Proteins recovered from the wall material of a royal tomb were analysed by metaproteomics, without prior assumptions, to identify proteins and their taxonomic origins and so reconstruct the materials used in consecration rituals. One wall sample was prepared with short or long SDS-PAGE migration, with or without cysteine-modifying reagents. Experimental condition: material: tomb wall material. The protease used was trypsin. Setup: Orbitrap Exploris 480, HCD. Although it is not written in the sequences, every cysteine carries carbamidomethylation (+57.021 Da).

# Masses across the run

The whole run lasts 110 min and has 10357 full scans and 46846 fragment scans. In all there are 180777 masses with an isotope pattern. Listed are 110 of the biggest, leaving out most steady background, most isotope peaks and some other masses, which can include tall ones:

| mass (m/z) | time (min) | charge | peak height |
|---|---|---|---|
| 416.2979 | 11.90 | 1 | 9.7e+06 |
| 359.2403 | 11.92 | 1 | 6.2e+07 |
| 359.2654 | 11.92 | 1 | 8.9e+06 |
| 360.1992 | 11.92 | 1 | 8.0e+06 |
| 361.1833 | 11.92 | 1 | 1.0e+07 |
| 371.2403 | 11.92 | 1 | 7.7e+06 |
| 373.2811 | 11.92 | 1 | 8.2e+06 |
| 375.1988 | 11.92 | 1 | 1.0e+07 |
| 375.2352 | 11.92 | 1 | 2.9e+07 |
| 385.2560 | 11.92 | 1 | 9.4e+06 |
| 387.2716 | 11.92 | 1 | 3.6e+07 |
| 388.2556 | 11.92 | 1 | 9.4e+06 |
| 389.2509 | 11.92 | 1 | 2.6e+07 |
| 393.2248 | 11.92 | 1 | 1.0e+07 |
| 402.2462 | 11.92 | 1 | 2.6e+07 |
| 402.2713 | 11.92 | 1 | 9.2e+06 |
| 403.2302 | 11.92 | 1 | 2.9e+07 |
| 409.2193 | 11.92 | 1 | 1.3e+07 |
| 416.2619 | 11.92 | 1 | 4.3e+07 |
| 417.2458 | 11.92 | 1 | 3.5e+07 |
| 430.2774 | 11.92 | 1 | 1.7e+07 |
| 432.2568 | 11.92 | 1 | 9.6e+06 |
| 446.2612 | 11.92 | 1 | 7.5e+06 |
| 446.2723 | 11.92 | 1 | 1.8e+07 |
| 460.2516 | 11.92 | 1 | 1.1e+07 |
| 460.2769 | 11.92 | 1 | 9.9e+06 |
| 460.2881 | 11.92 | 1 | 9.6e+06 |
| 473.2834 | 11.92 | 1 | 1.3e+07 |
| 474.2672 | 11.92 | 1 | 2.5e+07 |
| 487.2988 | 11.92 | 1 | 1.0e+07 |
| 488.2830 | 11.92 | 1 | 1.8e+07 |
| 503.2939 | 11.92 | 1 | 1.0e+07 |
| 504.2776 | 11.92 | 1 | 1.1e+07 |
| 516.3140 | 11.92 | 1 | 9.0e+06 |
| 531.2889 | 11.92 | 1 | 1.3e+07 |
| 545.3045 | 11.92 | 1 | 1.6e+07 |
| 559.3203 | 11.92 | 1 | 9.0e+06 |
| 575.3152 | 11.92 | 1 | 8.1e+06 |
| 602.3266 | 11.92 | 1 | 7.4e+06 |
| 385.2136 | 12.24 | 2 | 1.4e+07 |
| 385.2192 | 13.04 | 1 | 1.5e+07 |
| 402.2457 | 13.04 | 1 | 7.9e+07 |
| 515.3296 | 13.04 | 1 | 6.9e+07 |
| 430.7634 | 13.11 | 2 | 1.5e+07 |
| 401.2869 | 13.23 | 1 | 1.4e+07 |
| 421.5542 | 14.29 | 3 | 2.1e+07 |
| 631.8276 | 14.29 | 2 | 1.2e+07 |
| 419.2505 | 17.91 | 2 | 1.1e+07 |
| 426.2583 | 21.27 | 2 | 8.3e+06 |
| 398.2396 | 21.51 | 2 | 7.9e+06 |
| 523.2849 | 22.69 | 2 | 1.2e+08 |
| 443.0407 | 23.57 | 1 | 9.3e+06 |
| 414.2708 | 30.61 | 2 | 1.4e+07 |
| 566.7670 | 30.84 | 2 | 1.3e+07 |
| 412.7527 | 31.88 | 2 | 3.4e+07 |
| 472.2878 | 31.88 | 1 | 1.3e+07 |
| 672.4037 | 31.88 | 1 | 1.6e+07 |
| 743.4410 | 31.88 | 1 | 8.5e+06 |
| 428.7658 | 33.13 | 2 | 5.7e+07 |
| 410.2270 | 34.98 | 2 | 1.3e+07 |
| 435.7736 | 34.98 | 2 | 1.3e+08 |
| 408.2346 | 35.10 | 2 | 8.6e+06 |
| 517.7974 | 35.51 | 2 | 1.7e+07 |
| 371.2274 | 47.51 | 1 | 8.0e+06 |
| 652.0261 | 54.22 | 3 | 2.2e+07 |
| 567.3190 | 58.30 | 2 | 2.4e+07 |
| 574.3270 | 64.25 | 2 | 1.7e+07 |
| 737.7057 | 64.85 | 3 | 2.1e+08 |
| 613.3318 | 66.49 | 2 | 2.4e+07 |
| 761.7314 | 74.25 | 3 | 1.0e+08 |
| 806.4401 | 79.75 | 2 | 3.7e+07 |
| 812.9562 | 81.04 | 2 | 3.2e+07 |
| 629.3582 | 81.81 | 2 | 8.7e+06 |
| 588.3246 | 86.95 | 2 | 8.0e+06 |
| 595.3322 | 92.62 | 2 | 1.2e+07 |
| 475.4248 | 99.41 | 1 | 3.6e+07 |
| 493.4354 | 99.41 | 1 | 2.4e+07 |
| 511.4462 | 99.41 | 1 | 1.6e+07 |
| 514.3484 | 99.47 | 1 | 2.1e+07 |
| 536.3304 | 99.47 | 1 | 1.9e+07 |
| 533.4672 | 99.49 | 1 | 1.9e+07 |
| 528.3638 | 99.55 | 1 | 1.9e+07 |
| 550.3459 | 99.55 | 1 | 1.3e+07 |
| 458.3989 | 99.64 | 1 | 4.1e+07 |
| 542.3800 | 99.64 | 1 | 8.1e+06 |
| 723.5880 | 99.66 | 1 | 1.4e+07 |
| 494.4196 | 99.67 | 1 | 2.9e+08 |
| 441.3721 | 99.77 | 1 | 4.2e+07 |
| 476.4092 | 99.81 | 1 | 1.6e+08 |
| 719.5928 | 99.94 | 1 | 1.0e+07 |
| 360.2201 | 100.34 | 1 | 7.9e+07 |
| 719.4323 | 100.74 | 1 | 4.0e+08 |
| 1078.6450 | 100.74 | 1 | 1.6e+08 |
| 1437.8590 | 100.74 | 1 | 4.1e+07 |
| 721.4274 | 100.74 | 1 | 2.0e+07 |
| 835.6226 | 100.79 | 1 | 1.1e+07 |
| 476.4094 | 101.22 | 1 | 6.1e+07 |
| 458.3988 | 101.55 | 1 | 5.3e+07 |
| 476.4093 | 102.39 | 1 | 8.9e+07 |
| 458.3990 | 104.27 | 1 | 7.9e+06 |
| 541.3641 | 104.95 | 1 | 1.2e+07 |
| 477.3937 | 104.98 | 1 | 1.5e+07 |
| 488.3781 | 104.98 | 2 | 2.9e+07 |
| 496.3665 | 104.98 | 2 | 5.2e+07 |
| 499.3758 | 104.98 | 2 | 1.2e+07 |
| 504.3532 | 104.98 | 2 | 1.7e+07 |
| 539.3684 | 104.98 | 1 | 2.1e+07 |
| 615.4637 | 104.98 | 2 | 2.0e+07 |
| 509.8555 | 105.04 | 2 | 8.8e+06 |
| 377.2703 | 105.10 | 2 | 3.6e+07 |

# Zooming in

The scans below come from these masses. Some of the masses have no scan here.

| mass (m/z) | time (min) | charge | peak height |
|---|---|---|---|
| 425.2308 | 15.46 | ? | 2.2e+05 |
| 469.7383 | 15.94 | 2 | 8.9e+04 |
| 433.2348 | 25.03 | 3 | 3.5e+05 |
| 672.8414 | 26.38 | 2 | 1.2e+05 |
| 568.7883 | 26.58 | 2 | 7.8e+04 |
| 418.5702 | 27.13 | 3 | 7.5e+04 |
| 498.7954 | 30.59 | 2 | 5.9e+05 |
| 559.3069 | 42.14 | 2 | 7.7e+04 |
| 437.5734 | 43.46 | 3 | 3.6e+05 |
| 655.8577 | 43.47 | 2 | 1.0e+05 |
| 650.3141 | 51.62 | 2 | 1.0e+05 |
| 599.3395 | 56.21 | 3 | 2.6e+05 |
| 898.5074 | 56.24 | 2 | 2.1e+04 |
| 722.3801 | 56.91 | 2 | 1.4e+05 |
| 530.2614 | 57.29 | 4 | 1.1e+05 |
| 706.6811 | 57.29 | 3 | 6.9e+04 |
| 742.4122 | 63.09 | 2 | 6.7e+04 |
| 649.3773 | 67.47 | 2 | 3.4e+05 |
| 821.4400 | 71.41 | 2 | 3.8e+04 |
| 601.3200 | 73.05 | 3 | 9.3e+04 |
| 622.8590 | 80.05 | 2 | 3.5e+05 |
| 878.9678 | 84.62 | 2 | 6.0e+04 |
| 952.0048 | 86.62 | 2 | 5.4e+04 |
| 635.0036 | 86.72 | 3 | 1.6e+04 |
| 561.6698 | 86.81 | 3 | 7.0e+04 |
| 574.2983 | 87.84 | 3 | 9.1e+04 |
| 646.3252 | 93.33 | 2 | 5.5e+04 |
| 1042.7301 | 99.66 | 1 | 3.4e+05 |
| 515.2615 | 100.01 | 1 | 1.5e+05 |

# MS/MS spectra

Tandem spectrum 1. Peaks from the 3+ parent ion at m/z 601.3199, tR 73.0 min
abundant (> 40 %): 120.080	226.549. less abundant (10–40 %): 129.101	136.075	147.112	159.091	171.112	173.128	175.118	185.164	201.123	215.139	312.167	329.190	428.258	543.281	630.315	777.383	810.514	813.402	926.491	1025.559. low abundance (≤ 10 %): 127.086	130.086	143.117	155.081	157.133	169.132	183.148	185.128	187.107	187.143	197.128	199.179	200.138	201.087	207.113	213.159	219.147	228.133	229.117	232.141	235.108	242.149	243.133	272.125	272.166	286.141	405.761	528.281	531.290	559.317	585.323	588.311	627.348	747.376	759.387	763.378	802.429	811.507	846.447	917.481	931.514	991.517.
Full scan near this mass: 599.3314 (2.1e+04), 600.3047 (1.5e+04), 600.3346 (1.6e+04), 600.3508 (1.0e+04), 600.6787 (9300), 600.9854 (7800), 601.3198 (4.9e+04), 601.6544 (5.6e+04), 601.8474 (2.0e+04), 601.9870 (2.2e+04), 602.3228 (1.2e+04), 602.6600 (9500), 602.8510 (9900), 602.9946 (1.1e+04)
Peak identities:
- 120.08: immonium F
- 127.09: int. PG-28
- 143.12: int. VA-28
- 155.08: int. PG
- 169.13: int. VP-28
- 171.11: int. VA
- 175.12: y1
- 185.16: int. LV-28
- 197.13: int. VP
- 200.14: b2
- 201.12: int. DL-28
- 207.11: int. FS-28
- 213.16: int. LV
- 229.12: int. DL
- 232.14: y2
- 235.11: int. FS
- 286.14: int. VAD
- 312.17: y3-17
- 329.19: y3
- 428.26: y4
- 528.28: b5
- 543.28: y5
- 588.31: y11^2
- 627.35: b6
- 630.32: y6
- 759.39: y7-18
- 777.38: y7
- 813.40: b8
- 926.49: b9
- 1025.56: b10
Ranked matches: {"KANDVVADLVFSDVPGR": "99%"}

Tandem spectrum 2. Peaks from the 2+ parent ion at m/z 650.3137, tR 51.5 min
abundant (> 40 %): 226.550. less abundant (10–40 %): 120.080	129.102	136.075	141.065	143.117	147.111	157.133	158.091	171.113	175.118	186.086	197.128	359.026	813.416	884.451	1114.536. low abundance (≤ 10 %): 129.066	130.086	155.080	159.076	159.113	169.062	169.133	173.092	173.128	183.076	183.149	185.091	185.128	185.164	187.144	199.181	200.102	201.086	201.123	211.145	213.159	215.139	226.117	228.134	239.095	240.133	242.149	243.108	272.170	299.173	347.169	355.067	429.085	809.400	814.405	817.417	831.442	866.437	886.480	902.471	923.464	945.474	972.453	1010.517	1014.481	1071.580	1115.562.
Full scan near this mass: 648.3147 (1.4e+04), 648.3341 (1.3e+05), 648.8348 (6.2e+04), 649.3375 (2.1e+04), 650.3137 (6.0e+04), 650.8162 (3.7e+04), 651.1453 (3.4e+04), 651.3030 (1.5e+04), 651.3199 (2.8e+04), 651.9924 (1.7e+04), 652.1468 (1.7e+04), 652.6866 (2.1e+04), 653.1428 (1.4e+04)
Peak identities:
- 120.08: immonium F
- 129.10: y1-18
- 130.09: y1-17
- 136.08: immonium Y
- 147.11: y1
- 158.09: a2
- 169.06: b2-17
- 186.09: b2
- 200.10: int. AGA
- 813.42: y7
- 866.44: y8-18
- 884.45: y8
- 1114.54: y10
Ranked matches: {"NATEAGAYDFIK": "90%"}

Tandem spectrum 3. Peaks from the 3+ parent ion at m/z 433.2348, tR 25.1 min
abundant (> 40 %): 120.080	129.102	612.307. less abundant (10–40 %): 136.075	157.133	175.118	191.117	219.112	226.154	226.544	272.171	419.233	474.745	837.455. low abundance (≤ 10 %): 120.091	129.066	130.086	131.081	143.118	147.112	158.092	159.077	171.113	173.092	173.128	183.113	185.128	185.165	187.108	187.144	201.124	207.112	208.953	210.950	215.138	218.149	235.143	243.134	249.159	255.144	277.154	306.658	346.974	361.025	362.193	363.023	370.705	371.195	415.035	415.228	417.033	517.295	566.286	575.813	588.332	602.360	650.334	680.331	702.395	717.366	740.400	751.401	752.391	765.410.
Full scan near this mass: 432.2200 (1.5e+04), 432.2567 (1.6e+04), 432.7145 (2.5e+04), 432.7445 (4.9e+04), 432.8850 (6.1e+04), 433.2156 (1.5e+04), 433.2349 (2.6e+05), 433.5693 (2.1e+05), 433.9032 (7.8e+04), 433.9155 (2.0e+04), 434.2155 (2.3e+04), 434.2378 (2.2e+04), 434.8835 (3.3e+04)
Peak identities:
- 120.08: immonium F
- 157.13: int. AI-28
- 158.09: y1-17
- 175.12: y1
- 185.13: int. AI
- 191.12: a2
- 215.14: int. IE-28
- 219.11: b2
- 226.15: int. PK
- 243.13: int. IE
- 255.14: y2-17
- 272.17: y2
- 306.66: y5^2
- 362.19: y6-17^2
- 370.71: y6^2
- 419.23: y7^2
- 474.75: y8-18^2
- 575.81: y10^2
- 612.31: y5
- 740.40: y6
- 837.46: y7
Ranked matches: {"FAIEPKPNEPR": "50%", "FALEPKPNEPR": "50%"}
I/L variants: identical fragment masses.

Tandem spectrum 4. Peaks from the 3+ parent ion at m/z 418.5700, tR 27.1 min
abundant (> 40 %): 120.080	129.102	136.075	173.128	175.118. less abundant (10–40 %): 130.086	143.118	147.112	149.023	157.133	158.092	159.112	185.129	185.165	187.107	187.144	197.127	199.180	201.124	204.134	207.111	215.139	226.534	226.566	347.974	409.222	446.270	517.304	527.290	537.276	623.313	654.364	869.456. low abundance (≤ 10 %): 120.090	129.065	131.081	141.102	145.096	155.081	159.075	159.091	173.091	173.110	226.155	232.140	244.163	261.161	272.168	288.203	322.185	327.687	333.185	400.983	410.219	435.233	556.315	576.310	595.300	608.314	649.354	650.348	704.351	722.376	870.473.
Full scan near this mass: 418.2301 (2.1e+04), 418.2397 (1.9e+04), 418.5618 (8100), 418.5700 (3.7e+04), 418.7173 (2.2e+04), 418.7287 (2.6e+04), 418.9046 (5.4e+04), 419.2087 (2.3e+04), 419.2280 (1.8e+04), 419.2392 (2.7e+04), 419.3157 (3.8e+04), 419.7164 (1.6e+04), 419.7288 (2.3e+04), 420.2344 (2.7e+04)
Peak identities:
- 158.09: y1-17
- 173.13: a2
- 175.12: y1
- 201.12: b2
- 244.16: a3
- 322.19: int. HAL
- 327.69: y6^2
- 333.19: y3
- 435.23: y8^2
- 446.27: y4
- 517.30: y5
- 527.29: y10^2
- 654.36: y6
- 869.46: y8
Ranked matches: {"SLAISQHALGTR": "99%"}

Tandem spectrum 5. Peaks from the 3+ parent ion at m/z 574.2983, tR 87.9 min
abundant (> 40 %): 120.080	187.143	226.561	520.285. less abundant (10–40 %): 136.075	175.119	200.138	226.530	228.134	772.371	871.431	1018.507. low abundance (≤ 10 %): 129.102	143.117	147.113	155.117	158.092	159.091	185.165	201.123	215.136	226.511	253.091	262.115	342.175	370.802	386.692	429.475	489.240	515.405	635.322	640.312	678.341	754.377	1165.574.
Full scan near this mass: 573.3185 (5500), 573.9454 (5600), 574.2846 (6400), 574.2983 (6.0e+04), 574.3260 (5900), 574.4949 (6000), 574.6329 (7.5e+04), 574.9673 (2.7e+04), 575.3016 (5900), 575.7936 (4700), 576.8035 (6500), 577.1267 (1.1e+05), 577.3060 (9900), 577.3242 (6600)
Peak identities:
- 120.08: immonium F
- 158.09: y1-17
- 175.12: y1
- 187.14: a2
- 200.14: int. LN-28
- 215.14: b2
- 228.13: int. LN
- 253.09: int. HD
- 262.12: int. NF
- 342.18: int. NLN
- 386.69: y6^2
- 489.24: int. NLNF
- 520.29: y4
- 640.31: y10^2
- 772.37: y6
- 871.43: y7
- 1018.51: y8
- 1165.57: y9
Ranked matches: {"TLNLNFFVHDPFTR": "99%"}

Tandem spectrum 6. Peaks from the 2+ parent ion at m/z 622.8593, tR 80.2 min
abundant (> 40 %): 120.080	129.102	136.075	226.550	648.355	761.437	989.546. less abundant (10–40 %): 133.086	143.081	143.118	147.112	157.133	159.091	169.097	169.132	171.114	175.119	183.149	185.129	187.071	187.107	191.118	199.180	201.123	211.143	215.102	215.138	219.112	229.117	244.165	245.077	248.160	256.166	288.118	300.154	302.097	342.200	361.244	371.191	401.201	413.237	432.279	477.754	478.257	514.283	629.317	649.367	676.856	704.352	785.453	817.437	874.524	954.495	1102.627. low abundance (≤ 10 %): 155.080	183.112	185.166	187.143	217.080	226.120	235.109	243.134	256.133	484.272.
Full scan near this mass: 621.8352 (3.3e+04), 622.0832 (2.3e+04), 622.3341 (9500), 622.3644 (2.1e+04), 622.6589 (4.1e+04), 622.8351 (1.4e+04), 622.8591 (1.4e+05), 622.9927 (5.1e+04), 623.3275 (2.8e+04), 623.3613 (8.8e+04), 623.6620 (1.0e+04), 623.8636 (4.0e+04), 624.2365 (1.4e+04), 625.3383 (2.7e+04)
Peak identities: no ion series assigned
Ranked matches: no peptide assigned

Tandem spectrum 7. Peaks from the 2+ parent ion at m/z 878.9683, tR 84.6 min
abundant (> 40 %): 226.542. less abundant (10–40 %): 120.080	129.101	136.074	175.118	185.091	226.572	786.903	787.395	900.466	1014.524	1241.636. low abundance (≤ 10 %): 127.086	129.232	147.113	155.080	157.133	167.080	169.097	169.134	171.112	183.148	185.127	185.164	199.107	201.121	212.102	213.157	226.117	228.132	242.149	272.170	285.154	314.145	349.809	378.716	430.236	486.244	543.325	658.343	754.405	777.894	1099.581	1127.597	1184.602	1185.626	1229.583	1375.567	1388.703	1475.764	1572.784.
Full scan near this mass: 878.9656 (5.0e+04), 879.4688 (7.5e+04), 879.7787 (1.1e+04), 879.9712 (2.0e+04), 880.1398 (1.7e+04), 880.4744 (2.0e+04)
Peak identities:
- 120.08: immonium F
- 157.13: a2
- 167.08: int. PS-18
- 169.10: int. AP
- 171.11: int. GI
- 175.12: y1
- 185.09: int. PS
- 185.13: b2
- 201.12: int. IS
- 228.13: int. IN
- 272.17: y2
- 285.15: int. GIN
- 430.24: y4
- 543.33: y5
- 658.34: y6
- 777.89: y15-18^2
- 786.90: y15^2
- 787.40: y7
- 900.47: y8
- 1014.52: y9
- 1099.58: b11
- 1127.60: y10
- 1184.60: y11
- 1241.64: y12
- 1388.70: y13
- 1475.76: y14
- 1572.78: y15
Ranked matches: {"LAPSFGGINLEDISAPR": "50%", "IAPSFGGINLEDISAPR": "50%"}
I/L variants: identical fragment masses.

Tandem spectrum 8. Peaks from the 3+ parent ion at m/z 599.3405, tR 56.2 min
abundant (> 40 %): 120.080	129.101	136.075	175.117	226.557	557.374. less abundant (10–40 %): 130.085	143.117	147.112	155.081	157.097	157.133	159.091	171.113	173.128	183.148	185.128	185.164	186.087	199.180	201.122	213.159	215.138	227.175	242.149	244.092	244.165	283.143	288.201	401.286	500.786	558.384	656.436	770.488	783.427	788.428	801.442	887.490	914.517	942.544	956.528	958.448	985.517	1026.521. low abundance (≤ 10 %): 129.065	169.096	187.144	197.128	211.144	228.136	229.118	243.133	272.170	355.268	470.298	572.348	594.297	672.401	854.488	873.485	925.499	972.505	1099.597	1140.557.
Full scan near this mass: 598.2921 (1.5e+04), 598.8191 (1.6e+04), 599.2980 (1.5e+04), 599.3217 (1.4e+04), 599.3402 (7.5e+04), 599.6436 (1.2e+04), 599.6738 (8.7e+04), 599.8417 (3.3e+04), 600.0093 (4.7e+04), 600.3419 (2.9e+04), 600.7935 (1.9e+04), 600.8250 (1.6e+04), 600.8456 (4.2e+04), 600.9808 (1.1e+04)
Peak identities:
- 175.12: y1
- 244.09: int. AGD
- 355.27: b3
- 470.30: b4
- 557.37: y5
- 656.44: y6
- 770.49: y7
- 783.43: b7
- 854.49: b8
- 925.50: y9-17
- 942.54: y9
- 1026.52: b10
- 1140.56: b11
Ranked matches: {"KLLDQGQAGDNVGLLVR": "99%"}

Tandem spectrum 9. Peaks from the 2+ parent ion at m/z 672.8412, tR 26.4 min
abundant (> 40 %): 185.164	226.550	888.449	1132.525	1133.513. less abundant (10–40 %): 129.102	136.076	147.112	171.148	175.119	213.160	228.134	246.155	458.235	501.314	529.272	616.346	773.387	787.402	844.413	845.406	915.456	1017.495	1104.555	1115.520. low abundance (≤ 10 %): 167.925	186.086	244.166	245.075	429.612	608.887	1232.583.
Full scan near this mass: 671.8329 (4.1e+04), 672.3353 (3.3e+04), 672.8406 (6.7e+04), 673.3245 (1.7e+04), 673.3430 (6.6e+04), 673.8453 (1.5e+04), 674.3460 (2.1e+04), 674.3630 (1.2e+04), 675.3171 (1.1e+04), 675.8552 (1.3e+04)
Peak identities:
- 175.12: y1
- 185.16: a2
- 186.09: int. GQ
- 213.16: b2
- 245.08: int. DE
- 246.16: y2
- 616.35: y5
- 787.40: y7
- 888.45: y8
- 1017.50: y9
- 1132.53: y10
Ranked matches: {"LVDETNGQELAR": "99%"}

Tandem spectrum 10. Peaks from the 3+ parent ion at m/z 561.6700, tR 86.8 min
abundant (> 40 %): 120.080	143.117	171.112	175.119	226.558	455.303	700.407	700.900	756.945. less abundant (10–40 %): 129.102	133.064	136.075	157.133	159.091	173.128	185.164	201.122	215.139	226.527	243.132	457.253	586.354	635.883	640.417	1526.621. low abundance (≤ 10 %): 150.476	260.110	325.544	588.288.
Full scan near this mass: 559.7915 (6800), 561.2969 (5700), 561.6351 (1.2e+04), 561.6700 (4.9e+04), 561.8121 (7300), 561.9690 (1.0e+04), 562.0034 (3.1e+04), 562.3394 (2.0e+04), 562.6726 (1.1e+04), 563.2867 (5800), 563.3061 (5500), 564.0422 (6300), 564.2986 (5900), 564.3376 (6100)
Peak identities:
- 120.08: immonium F
- 143.12: a2
- 171.11: b2
- 175.12: y1
- 215.14: int. LE-28
- 243.13: int. LE
- 455.30: y8^2
- 586.35: y10^2
- 635.88: y11^2
- 640.42: y6
- 700.41: y12^2
- 756.95: y13^2
Ranked matches: {"AVLEVFDLRPAAIIR": "50%", "AVLEVFDLRPAAILR": "50%"}
I/L variants: identical fragment masses.

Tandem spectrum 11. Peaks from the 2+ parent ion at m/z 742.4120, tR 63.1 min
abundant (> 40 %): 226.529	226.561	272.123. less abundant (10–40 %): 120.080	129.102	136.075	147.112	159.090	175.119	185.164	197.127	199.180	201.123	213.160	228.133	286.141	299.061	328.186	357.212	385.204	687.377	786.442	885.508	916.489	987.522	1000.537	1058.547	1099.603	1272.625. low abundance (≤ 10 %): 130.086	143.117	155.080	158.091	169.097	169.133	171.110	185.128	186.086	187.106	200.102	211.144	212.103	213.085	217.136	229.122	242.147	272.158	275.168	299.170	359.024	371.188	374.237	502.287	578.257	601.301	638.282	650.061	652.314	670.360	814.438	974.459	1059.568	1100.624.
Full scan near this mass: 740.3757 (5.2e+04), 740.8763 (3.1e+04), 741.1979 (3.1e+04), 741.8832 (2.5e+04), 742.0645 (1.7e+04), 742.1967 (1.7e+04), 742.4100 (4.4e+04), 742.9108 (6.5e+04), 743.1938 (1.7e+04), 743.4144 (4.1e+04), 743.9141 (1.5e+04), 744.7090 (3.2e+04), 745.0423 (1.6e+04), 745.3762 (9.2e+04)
Peak identities:
- 129.10: a2
- 130.09: y1-17
- 147.11: y1
- 228.13: int. GAV
- 272.12: b3
- 275.17: y2
- 286.14: int. GDI
- 299.17: int. AVQ
- 328.19: int. DIV
- 357.21: y3-17
- 374.24: y3
- 385.20: b4
- 687.38: y7
- 786.44: y8
- 885.51: y9
- 1000.54: y10
- 1099.60: y11
Ranked matches: {"VGDIVDVVANGAVQK": "99%"}

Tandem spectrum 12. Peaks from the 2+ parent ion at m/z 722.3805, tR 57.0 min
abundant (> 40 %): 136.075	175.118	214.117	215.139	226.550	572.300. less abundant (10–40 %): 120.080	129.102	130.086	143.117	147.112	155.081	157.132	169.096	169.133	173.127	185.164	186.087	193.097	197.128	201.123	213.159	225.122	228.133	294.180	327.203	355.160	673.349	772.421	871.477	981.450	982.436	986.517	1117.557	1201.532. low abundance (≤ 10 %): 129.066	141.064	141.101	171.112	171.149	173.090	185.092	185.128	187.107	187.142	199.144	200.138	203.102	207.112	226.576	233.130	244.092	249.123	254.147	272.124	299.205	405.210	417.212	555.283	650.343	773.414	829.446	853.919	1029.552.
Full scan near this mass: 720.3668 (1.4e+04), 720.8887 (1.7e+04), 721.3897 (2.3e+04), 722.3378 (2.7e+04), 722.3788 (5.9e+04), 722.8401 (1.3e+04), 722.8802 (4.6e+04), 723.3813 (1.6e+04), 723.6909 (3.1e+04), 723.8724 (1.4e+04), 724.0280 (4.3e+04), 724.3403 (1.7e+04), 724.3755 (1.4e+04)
Peak identities:
- 129.10: y1-18
- 130.09: y1-17
- 147.11: y1
- 200.14: y2-18
- 201.12: y2-17
- 214.12: b3
- 299.21: a4
- 327.20: b4
- 355.16: int. PEQ
- 555.28: y5-17
- 572.30: y5
- 673.35: y6
- 772.42: y7
- 871.48: y8
- 986.52: y9
- 1117.56: y10
Ranked matches: {"GGVIMDVVTPEQAK": "99%"}

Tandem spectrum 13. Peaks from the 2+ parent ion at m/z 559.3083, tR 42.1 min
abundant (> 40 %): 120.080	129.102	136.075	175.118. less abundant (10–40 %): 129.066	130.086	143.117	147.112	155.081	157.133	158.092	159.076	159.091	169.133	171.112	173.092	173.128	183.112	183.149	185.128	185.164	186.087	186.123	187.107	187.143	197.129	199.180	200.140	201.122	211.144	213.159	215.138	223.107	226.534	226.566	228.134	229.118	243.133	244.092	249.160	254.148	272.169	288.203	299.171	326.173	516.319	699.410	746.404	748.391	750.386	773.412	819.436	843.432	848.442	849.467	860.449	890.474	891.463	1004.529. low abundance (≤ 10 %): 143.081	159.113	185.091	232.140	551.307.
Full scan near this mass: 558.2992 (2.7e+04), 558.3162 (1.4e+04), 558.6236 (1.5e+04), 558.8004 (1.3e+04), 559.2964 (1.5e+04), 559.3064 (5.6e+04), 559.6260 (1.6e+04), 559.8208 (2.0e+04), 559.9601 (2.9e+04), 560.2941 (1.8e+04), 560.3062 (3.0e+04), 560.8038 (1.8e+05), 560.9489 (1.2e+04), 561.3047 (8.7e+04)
Peak identities:
- 129.10: y1-18
- 130.09: y1-17
- 147.11: y1
- 200.14: a2
- 201.12: y2-17
- 228.13: b2
- 299.17: b3
- 516.32: y5
- 748.39: y7
- 819.44: y8
- 890.47: y9
- 1004.53: y10
Ranked matches: {"INAATMLGQAK": "90%"}

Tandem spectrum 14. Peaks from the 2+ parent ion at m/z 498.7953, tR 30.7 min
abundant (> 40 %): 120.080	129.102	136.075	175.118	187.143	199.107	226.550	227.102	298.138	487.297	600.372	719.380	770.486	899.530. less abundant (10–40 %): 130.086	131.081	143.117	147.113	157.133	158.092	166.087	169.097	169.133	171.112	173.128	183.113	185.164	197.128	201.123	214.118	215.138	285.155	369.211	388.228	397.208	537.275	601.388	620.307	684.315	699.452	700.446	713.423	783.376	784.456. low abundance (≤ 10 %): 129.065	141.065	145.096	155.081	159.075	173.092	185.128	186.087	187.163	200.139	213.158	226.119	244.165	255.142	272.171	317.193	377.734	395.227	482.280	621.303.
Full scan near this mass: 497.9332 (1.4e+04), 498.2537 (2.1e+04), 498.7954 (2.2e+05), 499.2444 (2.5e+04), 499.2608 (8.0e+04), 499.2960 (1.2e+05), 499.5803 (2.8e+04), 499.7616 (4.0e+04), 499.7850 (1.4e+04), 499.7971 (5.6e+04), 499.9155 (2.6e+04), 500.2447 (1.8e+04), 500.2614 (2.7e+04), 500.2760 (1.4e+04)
Peak identities:
- 158.09: y1-17
- 175.12: y1
- 199.11: a2
- 214.12: int. AAA
- 227.10: b2
- 298.14: b3
- 317.19: y3
- 369.21: a4
- 388.23: y4
- 397.21: b4
- 487.30: y5
- 699.45: y7
- 770.49: y8
- 899.53: y9
Ranked matches: {"PEAVIVAAAR": "99%"}

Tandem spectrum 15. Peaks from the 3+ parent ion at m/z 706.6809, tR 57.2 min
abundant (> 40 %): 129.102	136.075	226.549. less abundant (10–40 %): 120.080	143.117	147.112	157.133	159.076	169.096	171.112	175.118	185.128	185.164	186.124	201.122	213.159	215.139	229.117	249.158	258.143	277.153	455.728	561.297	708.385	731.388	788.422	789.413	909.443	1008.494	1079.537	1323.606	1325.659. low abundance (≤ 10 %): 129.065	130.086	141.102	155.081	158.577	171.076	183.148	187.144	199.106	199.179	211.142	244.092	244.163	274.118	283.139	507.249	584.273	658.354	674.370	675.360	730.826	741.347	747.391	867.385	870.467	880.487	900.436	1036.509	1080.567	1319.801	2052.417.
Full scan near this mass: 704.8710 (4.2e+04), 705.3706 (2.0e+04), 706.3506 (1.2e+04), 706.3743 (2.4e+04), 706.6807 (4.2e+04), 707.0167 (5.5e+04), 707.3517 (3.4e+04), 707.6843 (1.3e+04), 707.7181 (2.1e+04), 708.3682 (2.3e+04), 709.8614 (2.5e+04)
Peak identities:
- 120.08: immonium F
- 136.08: immonium Y
- 175.12: y1
- 258.14: int. GLS
- 283.14: b3-18
- 455.73: b8^2
- 561.30: y5
- 584.27: b11^2
- 658.35: b6
- 674.37: y6
- 788.42: y8
- 900.44: y17-18^2
- 909.44: y17^2
- 1008.49: y10
- 1079.54: y11
- 1323.61: y13
Ranked matches: {"DGKPLFHDEAGYGGLSDLAR": "99%"}

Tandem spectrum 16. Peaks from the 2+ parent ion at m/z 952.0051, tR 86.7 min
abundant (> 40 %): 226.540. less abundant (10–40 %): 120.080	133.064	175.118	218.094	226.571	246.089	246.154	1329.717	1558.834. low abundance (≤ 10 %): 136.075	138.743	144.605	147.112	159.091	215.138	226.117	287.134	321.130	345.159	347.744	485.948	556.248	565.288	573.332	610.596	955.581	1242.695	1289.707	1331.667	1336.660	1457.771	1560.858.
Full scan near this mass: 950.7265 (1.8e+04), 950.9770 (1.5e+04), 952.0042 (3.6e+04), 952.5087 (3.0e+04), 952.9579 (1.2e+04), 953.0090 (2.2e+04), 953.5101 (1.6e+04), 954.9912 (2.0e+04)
Peak identities:
- 175.12: y1
- 218.09: a2
- 246.09: b2
- 246.15: y2
- 345.16: b3
- 556.25: b6-18
- 573.33: y5
- 955.58: y9
- 1242.70: y12
- 1329.72: y13
- 1457.77: y15
- 1558.83: y16
Ranked matches: {"NMVTGASTADLGLVLVDAR": "99%"}

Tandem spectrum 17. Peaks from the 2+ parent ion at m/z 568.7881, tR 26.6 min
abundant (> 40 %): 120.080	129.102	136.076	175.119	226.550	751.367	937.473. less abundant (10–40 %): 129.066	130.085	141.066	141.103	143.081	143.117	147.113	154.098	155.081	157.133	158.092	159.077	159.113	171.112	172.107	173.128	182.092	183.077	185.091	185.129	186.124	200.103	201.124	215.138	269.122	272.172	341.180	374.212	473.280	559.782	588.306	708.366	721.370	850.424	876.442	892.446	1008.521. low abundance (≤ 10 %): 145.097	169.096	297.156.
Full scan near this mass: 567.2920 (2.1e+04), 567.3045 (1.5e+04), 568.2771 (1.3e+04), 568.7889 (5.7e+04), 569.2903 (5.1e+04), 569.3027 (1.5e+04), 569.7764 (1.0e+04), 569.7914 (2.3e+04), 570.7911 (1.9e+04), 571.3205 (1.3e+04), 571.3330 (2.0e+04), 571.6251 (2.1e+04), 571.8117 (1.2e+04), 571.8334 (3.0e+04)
Peak identities:
- 136.08: immonium Y
- 141.07: int. AS-18
- 143.12: int. VA-28
- 158.09: y1-17
- 159.08: int. AS
- 171.11: int. VA
- 172.11: a2
- 175.12: y1
- 182.09: b2-18
- 183.08: b2-17
- 200.10: b2
- 269.12: b3-18
- 374.21: y3
- 473.28: y4
- 559.78: p-18^2
- 588.31: y5
- 751.37: y6
- 937.47: y8
- 1008.52: y9
Ranked matches: {"QASVYDVAQR": "99%"}

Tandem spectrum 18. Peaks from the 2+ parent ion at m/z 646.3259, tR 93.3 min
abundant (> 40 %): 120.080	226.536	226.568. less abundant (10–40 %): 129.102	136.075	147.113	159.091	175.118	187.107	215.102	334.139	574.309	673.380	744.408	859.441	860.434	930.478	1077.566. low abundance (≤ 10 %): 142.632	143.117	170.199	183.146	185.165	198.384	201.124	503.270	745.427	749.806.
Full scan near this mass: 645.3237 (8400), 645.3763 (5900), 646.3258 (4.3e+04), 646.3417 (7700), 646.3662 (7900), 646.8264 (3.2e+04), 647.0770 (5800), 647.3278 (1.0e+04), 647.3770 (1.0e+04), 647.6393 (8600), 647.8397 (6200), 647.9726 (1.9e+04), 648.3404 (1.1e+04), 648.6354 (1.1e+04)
Peak identities:
- 120.08: immonium F
- 159.09: immonium W
- 175.12: y1
- 187.11: a2
- 215.10: b2
- 334.14: int. FAD
- 503.27: y4
- 574.31: y5
- 673.38: y6
- 744.41: y7
- 859.44: y8
- 930.48: y9
- 1077.57: y10
Ranked matches: {"DVFADAVAWAAR": "99%"}

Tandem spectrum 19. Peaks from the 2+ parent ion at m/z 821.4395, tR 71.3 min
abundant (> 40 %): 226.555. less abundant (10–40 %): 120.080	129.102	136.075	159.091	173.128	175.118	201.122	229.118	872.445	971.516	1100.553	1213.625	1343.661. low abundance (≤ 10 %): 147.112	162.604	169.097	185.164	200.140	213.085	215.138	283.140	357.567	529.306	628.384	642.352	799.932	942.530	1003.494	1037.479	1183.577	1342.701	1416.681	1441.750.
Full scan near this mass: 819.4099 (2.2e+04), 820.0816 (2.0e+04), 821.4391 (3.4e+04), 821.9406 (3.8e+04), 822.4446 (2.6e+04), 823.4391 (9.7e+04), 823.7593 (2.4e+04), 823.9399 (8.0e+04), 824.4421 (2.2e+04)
Peak identities:
- 173.13: a2
- 175.12: y1
- 201.12: b2
- 529.31: y5
- 628.38: y6
- 872.45: y8
- 971.52: y9
- 1100.55: y10
- 1213.63: y11
- 1342.70: y12
- 1441.75: y13
Ranked matches: {"TVVELEVDEVGPSLR": "99%"}

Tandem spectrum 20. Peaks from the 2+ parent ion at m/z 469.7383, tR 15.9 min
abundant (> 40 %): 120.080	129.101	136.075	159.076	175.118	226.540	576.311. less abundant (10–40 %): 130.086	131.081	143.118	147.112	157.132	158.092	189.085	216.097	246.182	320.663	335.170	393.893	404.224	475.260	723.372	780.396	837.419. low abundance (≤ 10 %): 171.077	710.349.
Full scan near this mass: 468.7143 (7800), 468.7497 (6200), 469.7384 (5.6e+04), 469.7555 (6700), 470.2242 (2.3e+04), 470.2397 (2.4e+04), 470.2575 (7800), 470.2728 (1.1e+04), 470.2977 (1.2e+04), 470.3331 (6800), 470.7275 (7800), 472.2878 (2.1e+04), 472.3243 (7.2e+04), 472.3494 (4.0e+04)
Peak identities:
- 120.08: immonium F
- 131.08: a2
- 158.09: y1-17
- 159.08: b2
- 175.12: y1
- 216.10: b3
- 404.22: y4
- 475.26: y5
- 576.31: y6
- 723.37: y7
- 780.40: y8
- 837.42: y9
Ranked matches: {"TGGFTAGTAR": "99%"}

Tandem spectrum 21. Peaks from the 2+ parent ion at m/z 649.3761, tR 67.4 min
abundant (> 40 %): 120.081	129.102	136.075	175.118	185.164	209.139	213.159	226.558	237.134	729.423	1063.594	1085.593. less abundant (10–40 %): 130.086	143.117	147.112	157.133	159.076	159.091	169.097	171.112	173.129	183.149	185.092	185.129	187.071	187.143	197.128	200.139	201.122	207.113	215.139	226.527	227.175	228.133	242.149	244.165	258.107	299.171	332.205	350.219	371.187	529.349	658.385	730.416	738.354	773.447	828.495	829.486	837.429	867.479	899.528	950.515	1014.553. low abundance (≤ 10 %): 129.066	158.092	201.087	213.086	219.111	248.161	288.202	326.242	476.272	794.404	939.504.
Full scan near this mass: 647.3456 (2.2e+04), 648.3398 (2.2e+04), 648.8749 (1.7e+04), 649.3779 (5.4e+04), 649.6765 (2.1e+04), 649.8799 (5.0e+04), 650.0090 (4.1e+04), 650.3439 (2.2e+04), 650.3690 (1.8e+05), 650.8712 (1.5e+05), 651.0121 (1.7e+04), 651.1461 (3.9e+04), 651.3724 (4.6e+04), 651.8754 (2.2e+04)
Peak identities:
- 158.09: y1-17
- 175.12: y1
- 185.16: a2
- 213.16: b2
- 242.15: int. AVA
- 258.11: int. ADA
- 529.35: y5
- 658.39: y6
- 729.42: y7
- 828.50: y8
- 899.53: y9
- 939.50: b10
- 1014.55: y10
- 1085.59: y11
Ranked matches: {"VIADAVAEGLIAR": "99%"}
Probably co-isolated: HVLIVFDDLTK, 2+, precursor 650.37. Ions: y1 147.11, b2 237.13, y2 248.16, b3 350.22, y4 476.27, y7 837.43, y8 950.52, y9 1063.59

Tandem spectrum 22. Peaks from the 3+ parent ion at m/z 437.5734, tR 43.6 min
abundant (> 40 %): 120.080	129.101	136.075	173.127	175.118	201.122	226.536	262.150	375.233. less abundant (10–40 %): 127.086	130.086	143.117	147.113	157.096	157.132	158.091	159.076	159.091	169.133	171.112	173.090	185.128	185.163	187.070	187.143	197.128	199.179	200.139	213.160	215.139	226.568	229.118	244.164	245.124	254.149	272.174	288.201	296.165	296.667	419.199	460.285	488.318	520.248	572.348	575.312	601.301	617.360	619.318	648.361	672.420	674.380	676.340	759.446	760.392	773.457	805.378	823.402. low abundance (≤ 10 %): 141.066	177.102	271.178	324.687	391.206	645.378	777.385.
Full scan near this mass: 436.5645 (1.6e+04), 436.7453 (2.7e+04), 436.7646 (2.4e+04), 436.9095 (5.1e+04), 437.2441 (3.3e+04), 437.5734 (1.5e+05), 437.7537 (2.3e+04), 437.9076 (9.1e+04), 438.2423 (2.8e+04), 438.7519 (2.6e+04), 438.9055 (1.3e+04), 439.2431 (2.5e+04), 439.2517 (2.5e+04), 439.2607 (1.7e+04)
Peak identities:
- 158.09: y1-17
- 159.08: a2
- 175.12: y1
- 187.07: b2
- 245.12: y2-17
- 262.15: y2
- 375.23: y3
- 419.20: b4-18
- 488.32: y4
- 520.25: b5-18
- 617.36: y5
- 619.32: b6-18
- 674.38: y6
- 676.34: b7-18
- 805.38: b8-18
Ranked matches: {"EGIHTVGELISR": "99%"}

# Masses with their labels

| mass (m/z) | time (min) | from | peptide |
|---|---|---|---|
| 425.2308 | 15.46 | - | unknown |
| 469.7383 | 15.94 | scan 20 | TGGFTAGTAR |
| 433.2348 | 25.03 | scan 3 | FAIEPKPNEPR (I or L uncertain) |
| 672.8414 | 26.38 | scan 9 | LVDETNGQELAR |
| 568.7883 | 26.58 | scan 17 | QASVYDVAQR |
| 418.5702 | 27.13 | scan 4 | SLAISQHALGTR |
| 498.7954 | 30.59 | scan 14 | PEAVIVAAAR |
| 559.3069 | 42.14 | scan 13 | INAATMLGQAK |
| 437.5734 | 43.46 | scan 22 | EGIHTVGELISR |
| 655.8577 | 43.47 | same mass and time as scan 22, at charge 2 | EGIHTVGELISR |
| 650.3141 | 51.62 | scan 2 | NATEAGAYDFIK |
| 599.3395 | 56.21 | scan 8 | KLLDQGQAGDNVGLLVR |
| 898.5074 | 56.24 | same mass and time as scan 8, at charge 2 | KLLDQGQAGDNVGLLVR |
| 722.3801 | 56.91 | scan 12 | GGVIMDVVTPEQAK |
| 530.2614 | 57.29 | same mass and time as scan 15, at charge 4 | DGKPLFHDEAGYGGLSDLAR |
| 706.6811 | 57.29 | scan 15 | DGKPLFHDEAGYGGLSDLAR |
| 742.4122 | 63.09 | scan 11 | VGDIVDVVANGAVQK |
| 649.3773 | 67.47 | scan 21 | VIADAVAEGLIAR |
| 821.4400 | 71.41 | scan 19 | TVVELEVDEVGPSLR |
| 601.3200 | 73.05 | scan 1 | KANDVVADLVFSDVPGR |
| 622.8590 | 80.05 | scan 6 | unknown |
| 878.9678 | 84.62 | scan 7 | LAPSFGGINLEDISAPR (I or L uncertain) |
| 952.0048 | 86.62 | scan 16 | NMVTGASTADLGLVLVDAR |
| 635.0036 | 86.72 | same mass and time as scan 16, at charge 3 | NMVTGASTADLGLVLVDAR |
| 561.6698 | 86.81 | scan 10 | AVLEVFDLRPAAIIR (I or L uncertain) |
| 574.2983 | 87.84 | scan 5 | TLNLNFFVHDPFTR |
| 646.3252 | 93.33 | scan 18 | DVFADAVAWAAR |
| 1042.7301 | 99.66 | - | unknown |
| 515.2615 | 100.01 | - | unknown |